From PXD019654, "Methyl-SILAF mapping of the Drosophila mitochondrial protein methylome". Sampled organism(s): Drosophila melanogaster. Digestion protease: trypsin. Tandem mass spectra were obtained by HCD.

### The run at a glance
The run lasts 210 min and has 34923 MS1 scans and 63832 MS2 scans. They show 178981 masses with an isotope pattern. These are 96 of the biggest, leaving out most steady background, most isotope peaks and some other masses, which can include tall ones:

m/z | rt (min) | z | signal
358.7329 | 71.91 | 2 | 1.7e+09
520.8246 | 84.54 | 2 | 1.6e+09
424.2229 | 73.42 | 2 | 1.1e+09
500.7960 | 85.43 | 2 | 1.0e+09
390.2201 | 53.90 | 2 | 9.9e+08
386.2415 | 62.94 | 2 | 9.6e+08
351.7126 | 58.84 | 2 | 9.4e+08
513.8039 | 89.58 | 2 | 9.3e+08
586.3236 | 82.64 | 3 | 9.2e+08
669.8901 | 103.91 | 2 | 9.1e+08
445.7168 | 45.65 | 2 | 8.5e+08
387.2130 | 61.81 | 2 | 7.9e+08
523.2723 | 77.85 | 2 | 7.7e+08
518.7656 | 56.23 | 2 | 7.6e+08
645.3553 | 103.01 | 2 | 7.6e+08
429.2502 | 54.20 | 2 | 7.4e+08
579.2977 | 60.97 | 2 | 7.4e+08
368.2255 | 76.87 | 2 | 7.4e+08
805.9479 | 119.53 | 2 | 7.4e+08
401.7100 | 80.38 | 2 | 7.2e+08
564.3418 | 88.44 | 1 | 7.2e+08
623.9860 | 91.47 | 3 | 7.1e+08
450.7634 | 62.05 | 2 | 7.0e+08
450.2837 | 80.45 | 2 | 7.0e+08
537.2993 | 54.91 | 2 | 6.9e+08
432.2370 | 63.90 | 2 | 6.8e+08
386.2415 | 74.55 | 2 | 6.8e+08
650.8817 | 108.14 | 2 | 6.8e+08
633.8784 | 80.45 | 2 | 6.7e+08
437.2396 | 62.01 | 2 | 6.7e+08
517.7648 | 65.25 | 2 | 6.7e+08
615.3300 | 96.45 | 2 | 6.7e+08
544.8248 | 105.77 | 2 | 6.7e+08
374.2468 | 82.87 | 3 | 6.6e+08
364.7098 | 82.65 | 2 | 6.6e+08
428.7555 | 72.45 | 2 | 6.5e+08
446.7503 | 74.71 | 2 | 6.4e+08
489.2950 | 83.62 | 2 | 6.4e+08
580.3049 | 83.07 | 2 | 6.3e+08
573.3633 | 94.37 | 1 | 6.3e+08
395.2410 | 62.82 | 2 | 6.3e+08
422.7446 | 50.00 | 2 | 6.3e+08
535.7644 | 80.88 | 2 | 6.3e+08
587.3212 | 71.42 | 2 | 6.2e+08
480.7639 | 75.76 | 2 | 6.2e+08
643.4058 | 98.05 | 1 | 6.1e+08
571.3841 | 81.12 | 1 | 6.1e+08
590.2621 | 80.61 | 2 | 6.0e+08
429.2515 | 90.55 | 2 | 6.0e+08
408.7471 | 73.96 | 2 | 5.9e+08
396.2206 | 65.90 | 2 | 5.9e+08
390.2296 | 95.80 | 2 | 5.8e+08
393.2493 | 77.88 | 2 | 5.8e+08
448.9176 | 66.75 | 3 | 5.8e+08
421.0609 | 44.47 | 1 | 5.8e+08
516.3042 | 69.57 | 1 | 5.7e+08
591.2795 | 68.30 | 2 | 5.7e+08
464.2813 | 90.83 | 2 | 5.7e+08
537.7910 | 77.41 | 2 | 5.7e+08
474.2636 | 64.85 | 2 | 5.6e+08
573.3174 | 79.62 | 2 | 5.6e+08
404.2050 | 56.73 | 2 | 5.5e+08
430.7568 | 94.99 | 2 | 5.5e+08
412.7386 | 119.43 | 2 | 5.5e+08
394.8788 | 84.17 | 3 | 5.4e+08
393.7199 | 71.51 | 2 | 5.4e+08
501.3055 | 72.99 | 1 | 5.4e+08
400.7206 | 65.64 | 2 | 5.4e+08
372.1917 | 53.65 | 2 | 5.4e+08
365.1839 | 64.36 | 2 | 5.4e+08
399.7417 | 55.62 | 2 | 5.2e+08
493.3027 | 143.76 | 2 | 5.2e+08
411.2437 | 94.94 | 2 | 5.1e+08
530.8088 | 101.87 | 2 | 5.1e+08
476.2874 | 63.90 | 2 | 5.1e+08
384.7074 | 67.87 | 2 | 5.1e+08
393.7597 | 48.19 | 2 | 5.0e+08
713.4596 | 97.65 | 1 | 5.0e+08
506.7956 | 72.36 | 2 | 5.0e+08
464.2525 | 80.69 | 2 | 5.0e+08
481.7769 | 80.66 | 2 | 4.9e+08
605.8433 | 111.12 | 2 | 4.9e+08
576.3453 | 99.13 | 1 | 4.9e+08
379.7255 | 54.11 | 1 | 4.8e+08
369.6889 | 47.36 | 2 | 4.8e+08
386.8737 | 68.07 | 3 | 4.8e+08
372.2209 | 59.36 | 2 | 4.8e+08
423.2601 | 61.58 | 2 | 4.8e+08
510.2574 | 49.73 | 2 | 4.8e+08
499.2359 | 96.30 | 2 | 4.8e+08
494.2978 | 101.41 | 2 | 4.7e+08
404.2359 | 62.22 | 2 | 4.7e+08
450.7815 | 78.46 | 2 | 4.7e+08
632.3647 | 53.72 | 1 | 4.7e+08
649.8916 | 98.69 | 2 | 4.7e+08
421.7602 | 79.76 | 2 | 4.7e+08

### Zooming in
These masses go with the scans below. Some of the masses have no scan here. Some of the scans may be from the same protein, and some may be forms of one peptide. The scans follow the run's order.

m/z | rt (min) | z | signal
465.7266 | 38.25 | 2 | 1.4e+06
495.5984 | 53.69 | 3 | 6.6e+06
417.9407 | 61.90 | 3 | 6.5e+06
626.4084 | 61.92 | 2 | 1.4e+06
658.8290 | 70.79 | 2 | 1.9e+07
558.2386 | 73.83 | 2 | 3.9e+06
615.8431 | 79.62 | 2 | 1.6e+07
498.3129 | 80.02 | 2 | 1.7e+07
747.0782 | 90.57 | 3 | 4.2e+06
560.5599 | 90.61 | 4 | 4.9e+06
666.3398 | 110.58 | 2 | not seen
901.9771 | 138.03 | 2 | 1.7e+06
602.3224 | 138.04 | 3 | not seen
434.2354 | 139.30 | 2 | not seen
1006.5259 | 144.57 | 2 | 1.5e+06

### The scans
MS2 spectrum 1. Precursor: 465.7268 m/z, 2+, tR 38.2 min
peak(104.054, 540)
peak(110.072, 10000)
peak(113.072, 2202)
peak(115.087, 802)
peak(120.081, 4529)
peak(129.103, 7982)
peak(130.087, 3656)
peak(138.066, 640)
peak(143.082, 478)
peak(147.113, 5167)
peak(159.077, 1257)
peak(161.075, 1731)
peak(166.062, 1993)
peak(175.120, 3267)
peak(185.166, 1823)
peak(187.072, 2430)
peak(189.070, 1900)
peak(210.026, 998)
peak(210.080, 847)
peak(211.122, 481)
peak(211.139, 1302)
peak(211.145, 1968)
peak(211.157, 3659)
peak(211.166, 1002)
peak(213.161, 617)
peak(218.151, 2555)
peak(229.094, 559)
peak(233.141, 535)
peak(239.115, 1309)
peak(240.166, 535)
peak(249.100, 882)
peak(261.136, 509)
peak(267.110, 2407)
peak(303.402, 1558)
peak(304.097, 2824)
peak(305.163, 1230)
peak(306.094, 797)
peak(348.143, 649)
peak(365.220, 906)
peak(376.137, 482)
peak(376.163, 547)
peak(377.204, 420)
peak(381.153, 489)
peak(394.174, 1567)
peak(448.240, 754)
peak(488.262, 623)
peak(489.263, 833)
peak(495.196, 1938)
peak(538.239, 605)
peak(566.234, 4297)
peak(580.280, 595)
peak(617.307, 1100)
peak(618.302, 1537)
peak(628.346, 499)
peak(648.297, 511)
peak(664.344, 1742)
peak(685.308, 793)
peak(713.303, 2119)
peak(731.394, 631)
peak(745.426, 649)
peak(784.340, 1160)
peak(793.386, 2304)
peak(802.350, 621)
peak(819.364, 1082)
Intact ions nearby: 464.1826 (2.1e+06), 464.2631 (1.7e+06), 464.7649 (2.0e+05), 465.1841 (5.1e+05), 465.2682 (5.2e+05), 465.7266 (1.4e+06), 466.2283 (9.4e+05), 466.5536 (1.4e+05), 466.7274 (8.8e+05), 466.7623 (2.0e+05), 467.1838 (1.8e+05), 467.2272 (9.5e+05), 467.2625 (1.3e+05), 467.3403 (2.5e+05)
Marked peaks: 147.113 is y1, 218.151 is y2, 365.220 is y3, 664.344 is y6, 793.386 is y7, 267.110 is b2, 381.153 is b3, 495.196 is b4, 566.234 is b5, 713.303 is b6, 784.340 is b7, 129.103 is y1-H2O, 130.087 is y1-NH3, 249.100 is b2-H2O, 239.115 is a2, 538.239 is a5, 685.308 is a6, 229.094 is int(NN), 110.072 is Imm-H, 120.081 is Imm-F
Candidate: HENNAFAK
Reliability: confident
From: COX assembly mitochondrial protein (CG9288, B7Z0J4)

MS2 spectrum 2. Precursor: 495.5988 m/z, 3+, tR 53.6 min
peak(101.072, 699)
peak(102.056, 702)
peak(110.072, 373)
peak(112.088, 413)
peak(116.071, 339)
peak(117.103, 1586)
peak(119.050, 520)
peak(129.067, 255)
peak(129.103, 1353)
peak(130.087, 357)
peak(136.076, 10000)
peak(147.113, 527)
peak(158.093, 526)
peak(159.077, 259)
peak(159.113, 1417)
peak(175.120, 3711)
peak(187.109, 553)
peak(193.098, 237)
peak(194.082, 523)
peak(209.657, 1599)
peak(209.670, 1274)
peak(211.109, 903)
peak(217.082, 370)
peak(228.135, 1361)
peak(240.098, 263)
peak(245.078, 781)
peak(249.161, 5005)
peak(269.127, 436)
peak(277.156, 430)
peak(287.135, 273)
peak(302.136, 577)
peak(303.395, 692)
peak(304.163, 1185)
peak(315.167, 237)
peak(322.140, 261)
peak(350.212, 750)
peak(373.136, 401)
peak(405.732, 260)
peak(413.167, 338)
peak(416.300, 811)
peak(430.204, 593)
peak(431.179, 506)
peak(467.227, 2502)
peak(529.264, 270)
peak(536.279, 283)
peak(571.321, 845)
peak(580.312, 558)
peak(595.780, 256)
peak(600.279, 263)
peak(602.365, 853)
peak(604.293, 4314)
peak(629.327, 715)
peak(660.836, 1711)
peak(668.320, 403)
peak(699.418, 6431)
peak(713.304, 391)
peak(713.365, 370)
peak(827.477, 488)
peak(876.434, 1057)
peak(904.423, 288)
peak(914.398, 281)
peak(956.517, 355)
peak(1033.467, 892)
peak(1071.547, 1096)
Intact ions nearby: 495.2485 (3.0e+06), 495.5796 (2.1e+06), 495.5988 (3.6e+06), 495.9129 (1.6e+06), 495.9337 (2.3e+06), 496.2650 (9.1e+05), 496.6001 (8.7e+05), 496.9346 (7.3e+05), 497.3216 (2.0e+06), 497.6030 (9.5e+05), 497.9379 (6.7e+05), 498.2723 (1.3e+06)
Marked peaks: 147.113 is y1, 416.300 is y3, 602.365 is y5, 699.418 is y6, 350.212 is y6++, 827.477 is y7, 956.517 is y8, 1071.547 is y9, 536.279 is y9++, 629.327 is y11++, 228.135 is b2, 315.167 is b3, 529.264 is b5, 129.103 is y1-H2O, 130.087 is y1-NH3, 405.732 is y7-NH3++, 211.109 is b2-NH3, 660.836 is b12-H2O++, 302.136 is int(SVD), 373.136 is int(DEQ), 431.179 is int(SVDE), 101.072 is Imm-Q, 102.056 is Imm-E, 112.088 is Imm-R-NH3
Candidate: VQSVDEQPGEIRK
Reliability: confident
From: Mitochondrial ribosomal protein S34 (mRpS34, Q9VV39)

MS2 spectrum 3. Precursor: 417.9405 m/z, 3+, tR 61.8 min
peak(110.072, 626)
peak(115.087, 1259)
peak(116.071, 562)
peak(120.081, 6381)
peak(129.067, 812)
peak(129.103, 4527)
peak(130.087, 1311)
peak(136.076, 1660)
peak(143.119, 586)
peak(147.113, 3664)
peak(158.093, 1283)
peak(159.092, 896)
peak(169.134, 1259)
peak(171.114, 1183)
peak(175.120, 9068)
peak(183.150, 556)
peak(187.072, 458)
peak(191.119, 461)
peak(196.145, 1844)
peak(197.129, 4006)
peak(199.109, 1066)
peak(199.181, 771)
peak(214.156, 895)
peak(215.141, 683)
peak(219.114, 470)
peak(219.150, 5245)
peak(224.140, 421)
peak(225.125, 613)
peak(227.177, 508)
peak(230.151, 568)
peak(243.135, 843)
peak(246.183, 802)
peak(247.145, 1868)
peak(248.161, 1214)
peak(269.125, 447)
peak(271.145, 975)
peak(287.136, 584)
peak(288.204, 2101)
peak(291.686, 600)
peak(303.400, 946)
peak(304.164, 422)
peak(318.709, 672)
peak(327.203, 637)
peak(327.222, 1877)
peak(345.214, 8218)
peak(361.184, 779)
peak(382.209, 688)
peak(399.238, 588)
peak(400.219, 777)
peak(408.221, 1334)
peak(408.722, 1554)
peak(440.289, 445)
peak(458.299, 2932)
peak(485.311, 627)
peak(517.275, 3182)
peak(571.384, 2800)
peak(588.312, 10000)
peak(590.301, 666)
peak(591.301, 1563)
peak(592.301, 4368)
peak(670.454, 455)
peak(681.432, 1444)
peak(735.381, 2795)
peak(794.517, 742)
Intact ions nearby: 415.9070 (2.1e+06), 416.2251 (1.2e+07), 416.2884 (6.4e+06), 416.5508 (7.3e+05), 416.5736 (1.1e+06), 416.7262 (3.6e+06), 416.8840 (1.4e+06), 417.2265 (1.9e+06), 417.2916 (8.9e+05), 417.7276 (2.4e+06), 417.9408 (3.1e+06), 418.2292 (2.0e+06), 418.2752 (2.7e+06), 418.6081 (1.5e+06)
Marked peaks: 147.113 is y1, 248.161 is y2, 345.214 is y3, 458.299 is y4, 571.384 is y5, 670.454 is y6, 129.103 is b2++, 485.311 is b4, 291.686 is b5++, 681.432 is b6, 794.517 is b7, 130.087 is y1-NH3, 230.151 is y2-H2O, 116.071 is y2-NH3++, 327.203 is y3-H2O, 440.289 is y4-H2O
Candidate: KKVEPVILPTK
Reliability: confident
From: Mitochondrial ribosomal protein S34 (mRpS34, Q9VV39)

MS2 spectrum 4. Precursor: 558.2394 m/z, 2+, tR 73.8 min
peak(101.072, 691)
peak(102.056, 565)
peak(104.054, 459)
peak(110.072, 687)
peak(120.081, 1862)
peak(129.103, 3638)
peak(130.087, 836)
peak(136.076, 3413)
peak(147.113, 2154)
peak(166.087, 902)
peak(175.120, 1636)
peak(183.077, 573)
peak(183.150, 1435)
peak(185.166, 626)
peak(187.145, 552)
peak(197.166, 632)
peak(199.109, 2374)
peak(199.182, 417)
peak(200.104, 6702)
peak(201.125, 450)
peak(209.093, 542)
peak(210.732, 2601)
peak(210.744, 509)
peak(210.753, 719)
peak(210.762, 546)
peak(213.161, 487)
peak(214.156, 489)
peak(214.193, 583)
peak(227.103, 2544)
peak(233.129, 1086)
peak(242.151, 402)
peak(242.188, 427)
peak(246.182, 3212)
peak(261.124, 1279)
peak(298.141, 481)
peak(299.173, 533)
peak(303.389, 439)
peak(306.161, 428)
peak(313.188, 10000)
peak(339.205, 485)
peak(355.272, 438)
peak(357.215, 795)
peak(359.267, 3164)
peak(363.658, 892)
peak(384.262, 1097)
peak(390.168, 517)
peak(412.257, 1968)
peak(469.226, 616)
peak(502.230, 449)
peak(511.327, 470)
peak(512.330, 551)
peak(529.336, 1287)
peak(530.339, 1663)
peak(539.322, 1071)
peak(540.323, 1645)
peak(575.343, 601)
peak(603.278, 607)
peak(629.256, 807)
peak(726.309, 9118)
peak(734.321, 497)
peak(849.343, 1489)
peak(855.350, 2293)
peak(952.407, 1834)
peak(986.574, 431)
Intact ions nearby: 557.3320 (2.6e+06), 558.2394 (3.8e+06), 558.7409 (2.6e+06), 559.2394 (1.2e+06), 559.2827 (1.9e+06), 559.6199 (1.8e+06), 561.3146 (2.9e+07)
Marked peaks: 175.120 is y1, 306.161 is y2, 469.226 is y3, 629.256 is y4, 726.309 is y5, 363.658 is y5++, 855.350 is y6, 952.407 is y7, 261.124 is b2, 390.168 is b3, 233.129 is a2, 102.056 is Imm-E, 104.054 is Imm-M, 136.076 is Imm-Y
Candidate: YPEPC(cam)YMR
Reliability: confident
From: Mitochondrial ribosomal protein S34 (mRpS34, Q9VV39)

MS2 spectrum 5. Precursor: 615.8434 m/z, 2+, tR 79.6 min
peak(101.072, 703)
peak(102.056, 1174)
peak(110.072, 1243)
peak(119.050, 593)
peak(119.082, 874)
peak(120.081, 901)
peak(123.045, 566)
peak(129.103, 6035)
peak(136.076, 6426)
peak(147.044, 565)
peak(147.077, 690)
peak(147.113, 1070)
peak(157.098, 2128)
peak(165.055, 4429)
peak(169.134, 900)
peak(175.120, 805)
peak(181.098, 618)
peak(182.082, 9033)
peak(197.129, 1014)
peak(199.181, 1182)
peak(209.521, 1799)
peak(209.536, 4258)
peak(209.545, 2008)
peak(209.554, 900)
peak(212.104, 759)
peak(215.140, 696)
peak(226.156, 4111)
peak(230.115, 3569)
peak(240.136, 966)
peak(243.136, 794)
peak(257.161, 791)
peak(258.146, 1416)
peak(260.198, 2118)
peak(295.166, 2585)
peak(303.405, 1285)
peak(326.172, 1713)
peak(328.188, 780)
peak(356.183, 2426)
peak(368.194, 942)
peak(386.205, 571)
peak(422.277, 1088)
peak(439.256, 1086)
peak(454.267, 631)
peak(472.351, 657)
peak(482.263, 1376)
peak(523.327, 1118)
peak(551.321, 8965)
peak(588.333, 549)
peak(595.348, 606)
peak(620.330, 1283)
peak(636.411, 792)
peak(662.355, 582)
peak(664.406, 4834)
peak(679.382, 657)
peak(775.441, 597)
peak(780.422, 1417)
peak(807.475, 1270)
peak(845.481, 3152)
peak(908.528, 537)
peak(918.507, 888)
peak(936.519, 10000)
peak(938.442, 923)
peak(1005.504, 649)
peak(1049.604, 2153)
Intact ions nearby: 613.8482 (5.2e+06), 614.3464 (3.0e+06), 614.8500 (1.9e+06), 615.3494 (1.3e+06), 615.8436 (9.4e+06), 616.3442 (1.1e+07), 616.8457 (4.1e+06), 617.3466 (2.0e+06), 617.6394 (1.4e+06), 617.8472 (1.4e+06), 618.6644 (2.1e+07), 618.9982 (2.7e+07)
Marked peaks: 182.082 is y1, 295.166 is y2, 620.330 is y5, 845.481 is y7, 157.098 is b2, 258.146 is b3, 386.205 is b4, 807.475 is b8, 936.519 is b9, 1049.604 is b10, 240.136 is b3-H2O, 368.194 is b4-H2O, 918.507 is b9-H2O, 129.103 is a2, 908.528 is a9, 169.134 is int(PV-CO), 197.129 is int(PV), 212.104 is int(TQ-H2O), 215.140 is int(EI-CO), 226.156 is int(PK), 230.115 is int(TQ), 243.136 is int(EI), 326.172 is int(PVE), 422.277 is int(PKPV), 439.256 is int(PVEI), 454.267 is int(KPVE), 551.321 is int(PKPVE), 664.406 is int(PKPVEI), 101.072 is Imm-Q, 102.056 is Imm-E, 136.076 is Imm-Y
Candidate: GVTQPKPVEIY
Reliability: confident
From: Mitochondrial ribosomal protein S34 (mRpS34, Q9VV39)

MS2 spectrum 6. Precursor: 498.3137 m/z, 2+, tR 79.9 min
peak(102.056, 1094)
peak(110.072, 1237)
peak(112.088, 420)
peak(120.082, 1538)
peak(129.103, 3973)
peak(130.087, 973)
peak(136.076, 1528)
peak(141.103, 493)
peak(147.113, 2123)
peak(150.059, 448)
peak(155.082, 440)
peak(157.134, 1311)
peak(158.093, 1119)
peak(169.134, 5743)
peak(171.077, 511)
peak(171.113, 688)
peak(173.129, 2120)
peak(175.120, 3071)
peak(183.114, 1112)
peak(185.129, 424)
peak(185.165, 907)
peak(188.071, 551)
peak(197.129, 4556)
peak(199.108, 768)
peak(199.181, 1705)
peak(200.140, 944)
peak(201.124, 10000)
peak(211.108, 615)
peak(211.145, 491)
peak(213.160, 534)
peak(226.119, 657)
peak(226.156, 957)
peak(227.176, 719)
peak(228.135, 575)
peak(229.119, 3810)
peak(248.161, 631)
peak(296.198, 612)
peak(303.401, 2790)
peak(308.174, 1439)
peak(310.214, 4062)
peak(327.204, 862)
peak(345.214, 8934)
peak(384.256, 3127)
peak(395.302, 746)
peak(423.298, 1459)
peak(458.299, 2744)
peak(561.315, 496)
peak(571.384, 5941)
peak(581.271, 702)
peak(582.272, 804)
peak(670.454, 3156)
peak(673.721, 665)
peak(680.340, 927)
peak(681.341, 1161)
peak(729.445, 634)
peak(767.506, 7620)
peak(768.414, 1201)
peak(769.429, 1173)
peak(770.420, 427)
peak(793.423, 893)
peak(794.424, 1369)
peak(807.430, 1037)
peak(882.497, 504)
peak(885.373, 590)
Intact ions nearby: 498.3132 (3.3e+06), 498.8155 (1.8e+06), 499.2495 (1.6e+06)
Against scan 3, the neutral mass is about 256.19 Da lighter. Shared peaks include scan 3's y1, y2, y3, y4, y5 and y6. Shifted by that mass: scan 3's b4 to 229.119 (b2 here).
Marked peaks: 147.113 is y1, 248.161 is y2, 345.214 is y3, 458.299 is y4, 571.384 is y5, 670.454 is y6, 767.506 is y7, 384.256 is y7++, 229.119 is b2, 129.103 is y1-H2O, 130.087 is y1-NH3, 327.204 is y3-H2O, 211.108 is b2-H2O, 201.124 is a2, 169.134 is int(PV-CO), 171.113 is int(PT-CO), 185.165 is int(VI-CO), 197.129 is int(PV), 199.108 is int(PT), 199.181 is int(IL-CO), 211.145 is int(LP), 213.160 is int(VI), 227.176 is int(IL), 310.214 is int(PVI), 423.298 is int(PVIL), 102.056 is Imm-E
Candidate: VEPVILPTK
Reliability: confident
From: Mitochondrial ribosomal protein S34 (mRpS34, Q9VV39)

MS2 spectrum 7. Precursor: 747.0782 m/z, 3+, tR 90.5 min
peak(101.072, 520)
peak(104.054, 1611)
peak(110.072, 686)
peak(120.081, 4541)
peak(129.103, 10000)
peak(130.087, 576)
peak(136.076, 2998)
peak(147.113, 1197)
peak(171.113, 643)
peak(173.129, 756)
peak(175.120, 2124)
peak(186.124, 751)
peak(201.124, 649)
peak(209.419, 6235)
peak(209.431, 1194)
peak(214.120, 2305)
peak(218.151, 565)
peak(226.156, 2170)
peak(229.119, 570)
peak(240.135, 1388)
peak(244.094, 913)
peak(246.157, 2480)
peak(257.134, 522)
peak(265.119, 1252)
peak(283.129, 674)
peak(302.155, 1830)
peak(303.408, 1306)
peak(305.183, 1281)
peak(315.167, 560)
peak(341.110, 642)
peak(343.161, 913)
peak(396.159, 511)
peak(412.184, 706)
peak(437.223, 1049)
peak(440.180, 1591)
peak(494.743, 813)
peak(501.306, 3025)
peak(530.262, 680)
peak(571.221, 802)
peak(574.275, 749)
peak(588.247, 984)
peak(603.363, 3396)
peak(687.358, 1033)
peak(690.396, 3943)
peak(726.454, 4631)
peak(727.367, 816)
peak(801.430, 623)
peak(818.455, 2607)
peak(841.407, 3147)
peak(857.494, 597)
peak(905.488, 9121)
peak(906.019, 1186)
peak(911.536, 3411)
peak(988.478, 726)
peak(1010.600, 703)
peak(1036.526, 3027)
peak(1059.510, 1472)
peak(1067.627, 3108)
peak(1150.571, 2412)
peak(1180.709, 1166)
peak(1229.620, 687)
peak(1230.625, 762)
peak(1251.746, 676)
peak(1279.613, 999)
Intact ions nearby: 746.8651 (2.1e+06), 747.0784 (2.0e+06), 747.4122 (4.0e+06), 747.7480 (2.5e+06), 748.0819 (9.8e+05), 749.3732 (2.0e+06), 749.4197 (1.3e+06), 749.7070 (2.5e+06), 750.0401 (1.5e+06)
Marked peaks: 147.113 is y1, 218.151 is y2, 305.183 is y3, 501.306 is y5, 726.454 is y7, 911.536 is y9, 1010.600 is y10, 1067.627 is y11, 1180.709 is y12, 1251.746 is y13, 727.367 is b7, 841.407 is b8, 988.478 is b9, 494.743 is b9++, 1059.510 is b10, 530.262 is b10++, 1229.620 is b12, 129.103 is y1-H2O, 130.087 is y1-NH3, 201.124 is y2-NH3, 412.184 is b4-H2O, 214.120 is int(GVG), 315.167 is int(GEK), 101.072 is Imm-Q, 120.081 is Imm-F, 1230.625 is b12 M+1
Candidate: DGEKPTVNFALGVGQPKPVSAK
Reliability: confident
From: Mitochondrial ribosomal protein S34 (mRpS34, Q9VV39)

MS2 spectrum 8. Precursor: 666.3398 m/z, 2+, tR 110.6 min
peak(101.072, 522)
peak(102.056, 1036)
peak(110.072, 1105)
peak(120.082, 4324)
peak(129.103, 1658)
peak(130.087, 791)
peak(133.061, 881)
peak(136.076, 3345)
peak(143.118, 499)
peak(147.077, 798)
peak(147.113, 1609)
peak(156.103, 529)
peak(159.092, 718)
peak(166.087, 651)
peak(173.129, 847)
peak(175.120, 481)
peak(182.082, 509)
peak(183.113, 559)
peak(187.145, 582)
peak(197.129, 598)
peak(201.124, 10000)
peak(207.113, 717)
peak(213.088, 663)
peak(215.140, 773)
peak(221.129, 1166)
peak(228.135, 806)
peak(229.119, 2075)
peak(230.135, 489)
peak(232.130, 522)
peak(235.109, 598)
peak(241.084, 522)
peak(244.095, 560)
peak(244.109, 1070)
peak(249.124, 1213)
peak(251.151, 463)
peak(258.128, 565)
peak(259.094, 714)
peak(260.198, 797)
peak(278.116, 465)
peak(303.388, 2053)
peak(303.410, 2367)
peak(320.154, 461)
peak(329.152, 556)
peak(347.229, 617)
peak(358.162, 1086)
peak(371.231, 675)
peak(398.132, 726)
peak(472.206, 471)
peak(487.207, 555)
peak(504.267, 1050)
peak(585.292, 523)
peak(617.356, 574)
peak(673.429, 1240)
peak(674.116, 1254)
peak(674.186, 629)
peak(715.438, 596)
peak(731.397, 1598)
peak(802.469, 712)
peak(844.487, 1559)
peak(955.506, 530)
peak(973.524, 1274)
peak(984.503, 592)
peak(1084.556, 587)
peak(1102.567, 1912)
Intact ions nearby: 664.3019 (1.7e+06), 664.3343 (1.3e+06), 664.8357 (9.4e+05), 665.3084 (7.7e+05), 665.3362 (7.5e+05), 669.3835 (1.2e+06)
Marked peaks: 147.113 is y1, 260.198 is y2, 504.267 is y4, 617.356 is y5, 731.397 is y6, 844.487 is y7, 973.524 is y8, 1102.567 is y9, 229.119 is b2, 358.162 is b3, 487.207 is b4, 129.103 is y1-H2O, 130.087 is y1-NH3, 371.231 is y3-H2O, 955.506 is y8-H2O, 1084.556 is y9-H2O, 201.124 is a2, 472.206 is int(NLDE), 102.056 is Imm-E
Candidate: DIEELNLDEIK picked at isotope +1
Reliability: probable
From: UDP-N-acetylglucosamine diphosphorylase (mmy, Q8IGT8)

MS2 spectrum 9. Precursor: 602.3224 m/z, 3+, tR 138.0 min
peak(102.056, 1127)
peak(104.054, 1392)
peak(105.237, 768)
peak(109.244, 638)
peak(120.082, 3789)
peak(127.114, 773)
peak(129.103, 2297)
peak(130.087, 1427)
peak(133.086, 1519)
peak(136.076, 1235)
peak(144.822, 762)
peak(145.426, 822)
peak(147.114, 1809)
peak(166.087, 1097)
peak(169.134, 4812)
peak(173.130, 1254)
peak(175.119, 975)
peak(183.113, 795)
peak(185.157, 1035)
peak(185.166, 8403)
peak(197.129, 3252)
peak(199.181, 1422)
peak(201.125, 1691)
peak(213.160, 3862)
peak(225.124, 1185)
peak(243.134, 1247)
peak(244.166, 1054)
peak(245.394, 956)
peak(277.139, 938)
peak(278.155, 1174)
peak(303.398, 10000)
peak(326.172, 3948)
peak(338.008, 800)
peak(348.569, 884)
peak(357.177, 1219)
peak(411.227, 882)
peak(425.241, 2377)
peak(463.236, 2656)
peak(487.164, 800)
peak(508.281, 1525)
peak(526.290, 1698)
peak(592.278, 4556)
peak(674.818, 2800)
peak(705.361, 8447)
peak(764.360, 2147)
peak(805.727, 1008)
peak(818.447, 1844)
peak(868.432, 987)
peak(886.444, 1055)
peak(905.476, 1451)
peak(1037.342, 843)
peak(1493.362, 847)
Marked peaks: 147.114 is y1, 278.155 is y2, 463.236 is y4, 592.278 is y5, 705.361 is y6, 818.447 is y7, 905.476 is y8, 213.160 is b2, 129.103 is y1-H2O, 130.087 is y1-NH3, 185.166 is a2, 326.172 is int(PVE), 357.177 is int(LEN), 425.241 is int(VPVE), 526.290 is int(PVEVT), 102.056 is Imm-E, 104.054 is Imm-M
Candidate: IVPVEVTC(cam)SLLENAMK picked at isotope +2
Reliability: confident
From: adenylate kinase (Cmpk, Q8IGD0)

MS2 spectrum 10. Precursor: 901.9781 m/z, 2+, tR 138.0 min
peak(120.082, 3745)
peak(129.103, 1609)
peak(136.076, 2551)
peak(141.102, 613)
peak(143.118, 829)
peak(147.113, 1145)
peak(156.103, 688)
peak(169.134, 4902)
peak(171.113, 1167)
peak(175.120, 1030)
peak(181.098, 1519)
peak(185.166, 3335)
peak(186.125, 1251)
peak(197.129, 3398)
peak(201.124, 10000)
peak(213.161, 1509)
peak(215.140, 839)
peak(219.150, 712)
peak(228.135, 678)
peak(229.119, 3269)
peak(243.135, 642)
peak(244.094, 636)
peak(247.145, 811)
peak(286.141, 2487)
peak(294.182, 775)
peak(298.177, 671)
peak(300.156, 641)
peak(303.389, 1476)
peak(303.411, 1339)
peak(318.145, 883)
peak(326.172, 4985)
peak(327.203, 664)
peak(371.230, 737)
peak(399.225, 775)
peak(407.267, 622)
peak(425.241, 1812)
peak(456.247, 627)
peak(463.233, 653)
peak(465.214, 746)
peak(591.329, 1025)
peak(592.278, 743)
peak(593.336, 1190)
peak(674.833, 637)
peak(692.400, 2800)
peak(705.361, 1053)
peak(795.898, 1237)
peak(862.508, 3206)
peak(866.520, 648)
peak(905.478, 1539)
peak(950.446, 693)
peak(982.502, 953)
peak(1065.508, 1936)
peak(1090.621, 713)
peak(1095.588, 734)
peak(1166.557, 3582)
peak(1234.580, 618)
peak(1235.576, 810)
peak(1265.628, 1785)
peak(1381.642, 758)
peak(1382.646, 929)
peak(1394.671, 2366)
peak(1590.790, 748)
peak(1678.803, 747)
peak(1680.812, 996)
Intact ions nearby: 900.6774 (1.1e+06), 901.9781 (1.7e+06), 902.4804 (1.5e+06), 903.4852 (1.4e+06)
Marked peaks: 147.113 is y1, 463.233 is y4, 592.278 is y5, 705.361 is y6, 905.478 is y8, 1065.508 is y9, 1166.557 is y10, 1265.628 is y11, 1394.671 is y12, 1590.790 is y14, 795.898 is y14++, 213.161 is b2, 129.103 is y1-H2O, 185.166 is a2, 326.172 is int(PVE), 425.241 is int(VPVE)
Candidate: IVPVEVTC(cam)SLLENAMK
Reliability: confident
From: adenylate kinase (Cmpk, Q8IGD0)

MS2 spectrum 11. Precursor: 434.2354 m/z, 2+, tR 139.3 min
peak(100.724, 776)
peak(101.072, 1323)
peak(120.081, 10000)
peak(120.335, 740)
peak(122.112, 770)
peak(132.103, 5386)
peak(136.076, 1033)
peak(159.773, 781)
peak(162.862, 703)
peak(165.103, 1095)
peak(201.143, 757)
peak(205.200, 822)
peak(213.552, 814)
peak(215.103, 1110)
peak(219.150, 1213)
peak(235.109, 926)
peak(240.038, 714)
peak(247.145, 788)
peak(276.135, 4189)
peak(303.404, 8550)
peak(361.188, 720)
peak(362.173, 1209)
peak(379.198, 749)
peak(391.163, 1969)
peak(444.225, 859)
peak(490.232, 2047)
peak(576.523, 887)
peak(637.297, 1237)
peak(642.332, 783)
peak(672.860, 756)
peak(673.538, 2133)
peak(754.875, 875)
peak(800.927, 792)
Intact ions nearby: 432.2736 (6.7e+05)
Marked peaks: 132.103 is y1, 215.103 is b2, 362.173 is b3, 490.232 is b4, 637.297 is b5, 391.163 is int(DFQ), 101.072 is Imm-Q, 120.081 is Imm-F
Candidate: VDFQFVL
Reliability: confident
From: adenylate kinase (Cmpk, Q8IGD0)

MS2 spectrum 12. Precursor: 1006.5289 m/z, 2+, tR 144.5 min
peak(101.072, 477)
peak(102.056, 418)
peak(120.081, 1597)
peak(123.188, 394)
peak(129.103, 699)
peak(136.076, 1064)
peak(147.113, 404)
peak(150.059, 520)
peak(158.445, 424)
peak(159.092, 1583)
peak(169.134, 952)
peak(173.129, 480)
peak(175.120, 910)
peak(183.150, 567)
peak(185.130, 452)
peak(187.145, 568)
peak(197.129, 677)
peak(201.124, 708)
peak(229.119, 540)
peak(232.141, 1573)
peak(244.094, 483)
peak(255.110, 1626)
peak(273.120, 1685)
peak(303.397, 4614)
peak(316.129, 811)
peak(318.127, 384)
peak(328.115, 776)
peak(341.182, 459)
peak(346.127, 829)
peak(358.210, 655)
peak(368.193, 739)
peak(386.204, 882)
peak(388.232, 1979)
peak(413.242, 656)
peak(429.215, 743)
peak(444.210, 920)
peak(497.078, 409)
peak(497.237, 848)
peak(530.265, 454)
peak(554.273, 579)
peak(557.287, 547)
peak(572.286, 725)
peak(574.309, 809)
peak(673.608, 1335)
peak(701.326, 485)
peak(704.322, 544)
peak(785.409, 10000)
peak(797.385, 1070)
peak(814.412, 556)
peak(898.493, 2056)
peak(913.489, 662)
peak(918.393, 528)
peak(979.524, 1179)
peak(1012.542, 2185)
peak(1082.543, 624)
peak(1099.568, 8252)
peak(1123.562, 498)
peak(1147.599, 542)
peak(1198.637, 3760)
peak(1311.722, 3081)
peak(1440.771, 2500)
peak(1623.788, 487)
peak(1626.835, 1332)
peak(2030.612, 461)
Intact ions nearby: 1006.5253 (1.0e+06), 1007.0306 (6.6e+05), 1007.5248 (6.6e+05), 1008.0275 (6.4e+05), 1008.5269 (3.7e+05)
Marked peaks: 175.120 is y1, 232.141 is y2, 388.232 is y4, 574.309 is y5, 785.409 is y7, 898.493 is y8, 1012.542 is y9, 1099.568 is y10, 1198.637 is y11, 1311.722 is y12, 1440.771 is y13, 1626.835 is y14, 273.120 is b3, 386.204 is b4, 572.286 is b5, 701.326 is b6, 814.412 is b7, 913.489 is b8, 557.287 is y5-NH3, 1082.543 is y10-NH3, 255.110 is b3-H2O, 368.193 is b4-H2O, 554.273 is b5-H2O, 797.385 is b7-NH3, 358.210 is a4, 316.129 is int(WE), 429.215 is int(LWE), 530.265 is int(TLWE), 102.056 is Imm-E, 159.092 is Imm-W
Candidate: GNTLWELVSNLPNWGVGR
Reliability: confident
From: Mitochondrial ribosomal protein S34 (mRpS34, Q9VV39)

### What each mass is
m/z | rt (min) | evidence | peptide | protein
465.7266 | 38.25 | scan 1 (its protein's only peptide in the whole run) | HENNAFAK | COX assembly mitochondrial protein (B7Z0J4) (rests on one peptide)
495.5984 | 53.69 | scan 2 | VQSVDEQPGEIRK | mRpS34
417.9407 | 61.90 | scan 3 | KKVEPVILPTK | mRpS34
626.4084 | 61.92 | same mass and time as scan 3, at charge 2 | KKVEPVILPTK | mRpS34
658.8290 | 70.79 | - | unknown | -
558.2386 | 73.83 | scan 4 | YPEPC(cam)YMR | mRpS34
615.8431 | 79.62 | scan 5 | GVTQPKPVEIY | mRpS34
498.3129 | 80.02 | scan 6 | VEPVILPTK | mRpS34
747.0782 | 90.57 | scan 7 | DGEKPTVNFALGVGQPKPVSAK | mRpS34
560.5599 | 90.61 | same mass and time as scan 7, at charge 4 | DGEKPTVNFALGVGQPKPVSAK | mRpS34
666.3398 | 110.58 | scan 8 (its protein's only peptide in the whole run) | DIEELNLDEIK picked at isotope +1 | mmy (rests on one peptide)
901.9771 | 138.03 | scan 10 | IVPVEVTC(cam)SLLENAMK | Cmpk
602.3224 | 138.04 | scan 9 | IVPVEVTC(cam)SLLENAMK picked at isotope +2 | Cmpk
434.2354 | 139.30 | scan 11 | VDFQFVL | Cmpk
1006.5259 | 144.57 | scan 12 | GNTLWELVSNLPNWGVGR | mRpS34

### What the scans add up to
- Scans 2, 3, 4, 5, 6, 7 and 12: 7 peptides of Mitochondrial ribosomal protein S34 (mRpS34, Q9VV39). These scans cover residues 17-34, 44-51, 55-67, 78-88, 112-122 and 161-182 of its 188 residues.
- Scans 9, 10 and 11: 2 peptides of adenylate kinase (Cmpk, Q8IGD0). These scans cover residues 173-188 and 218-224 of its 304 residues.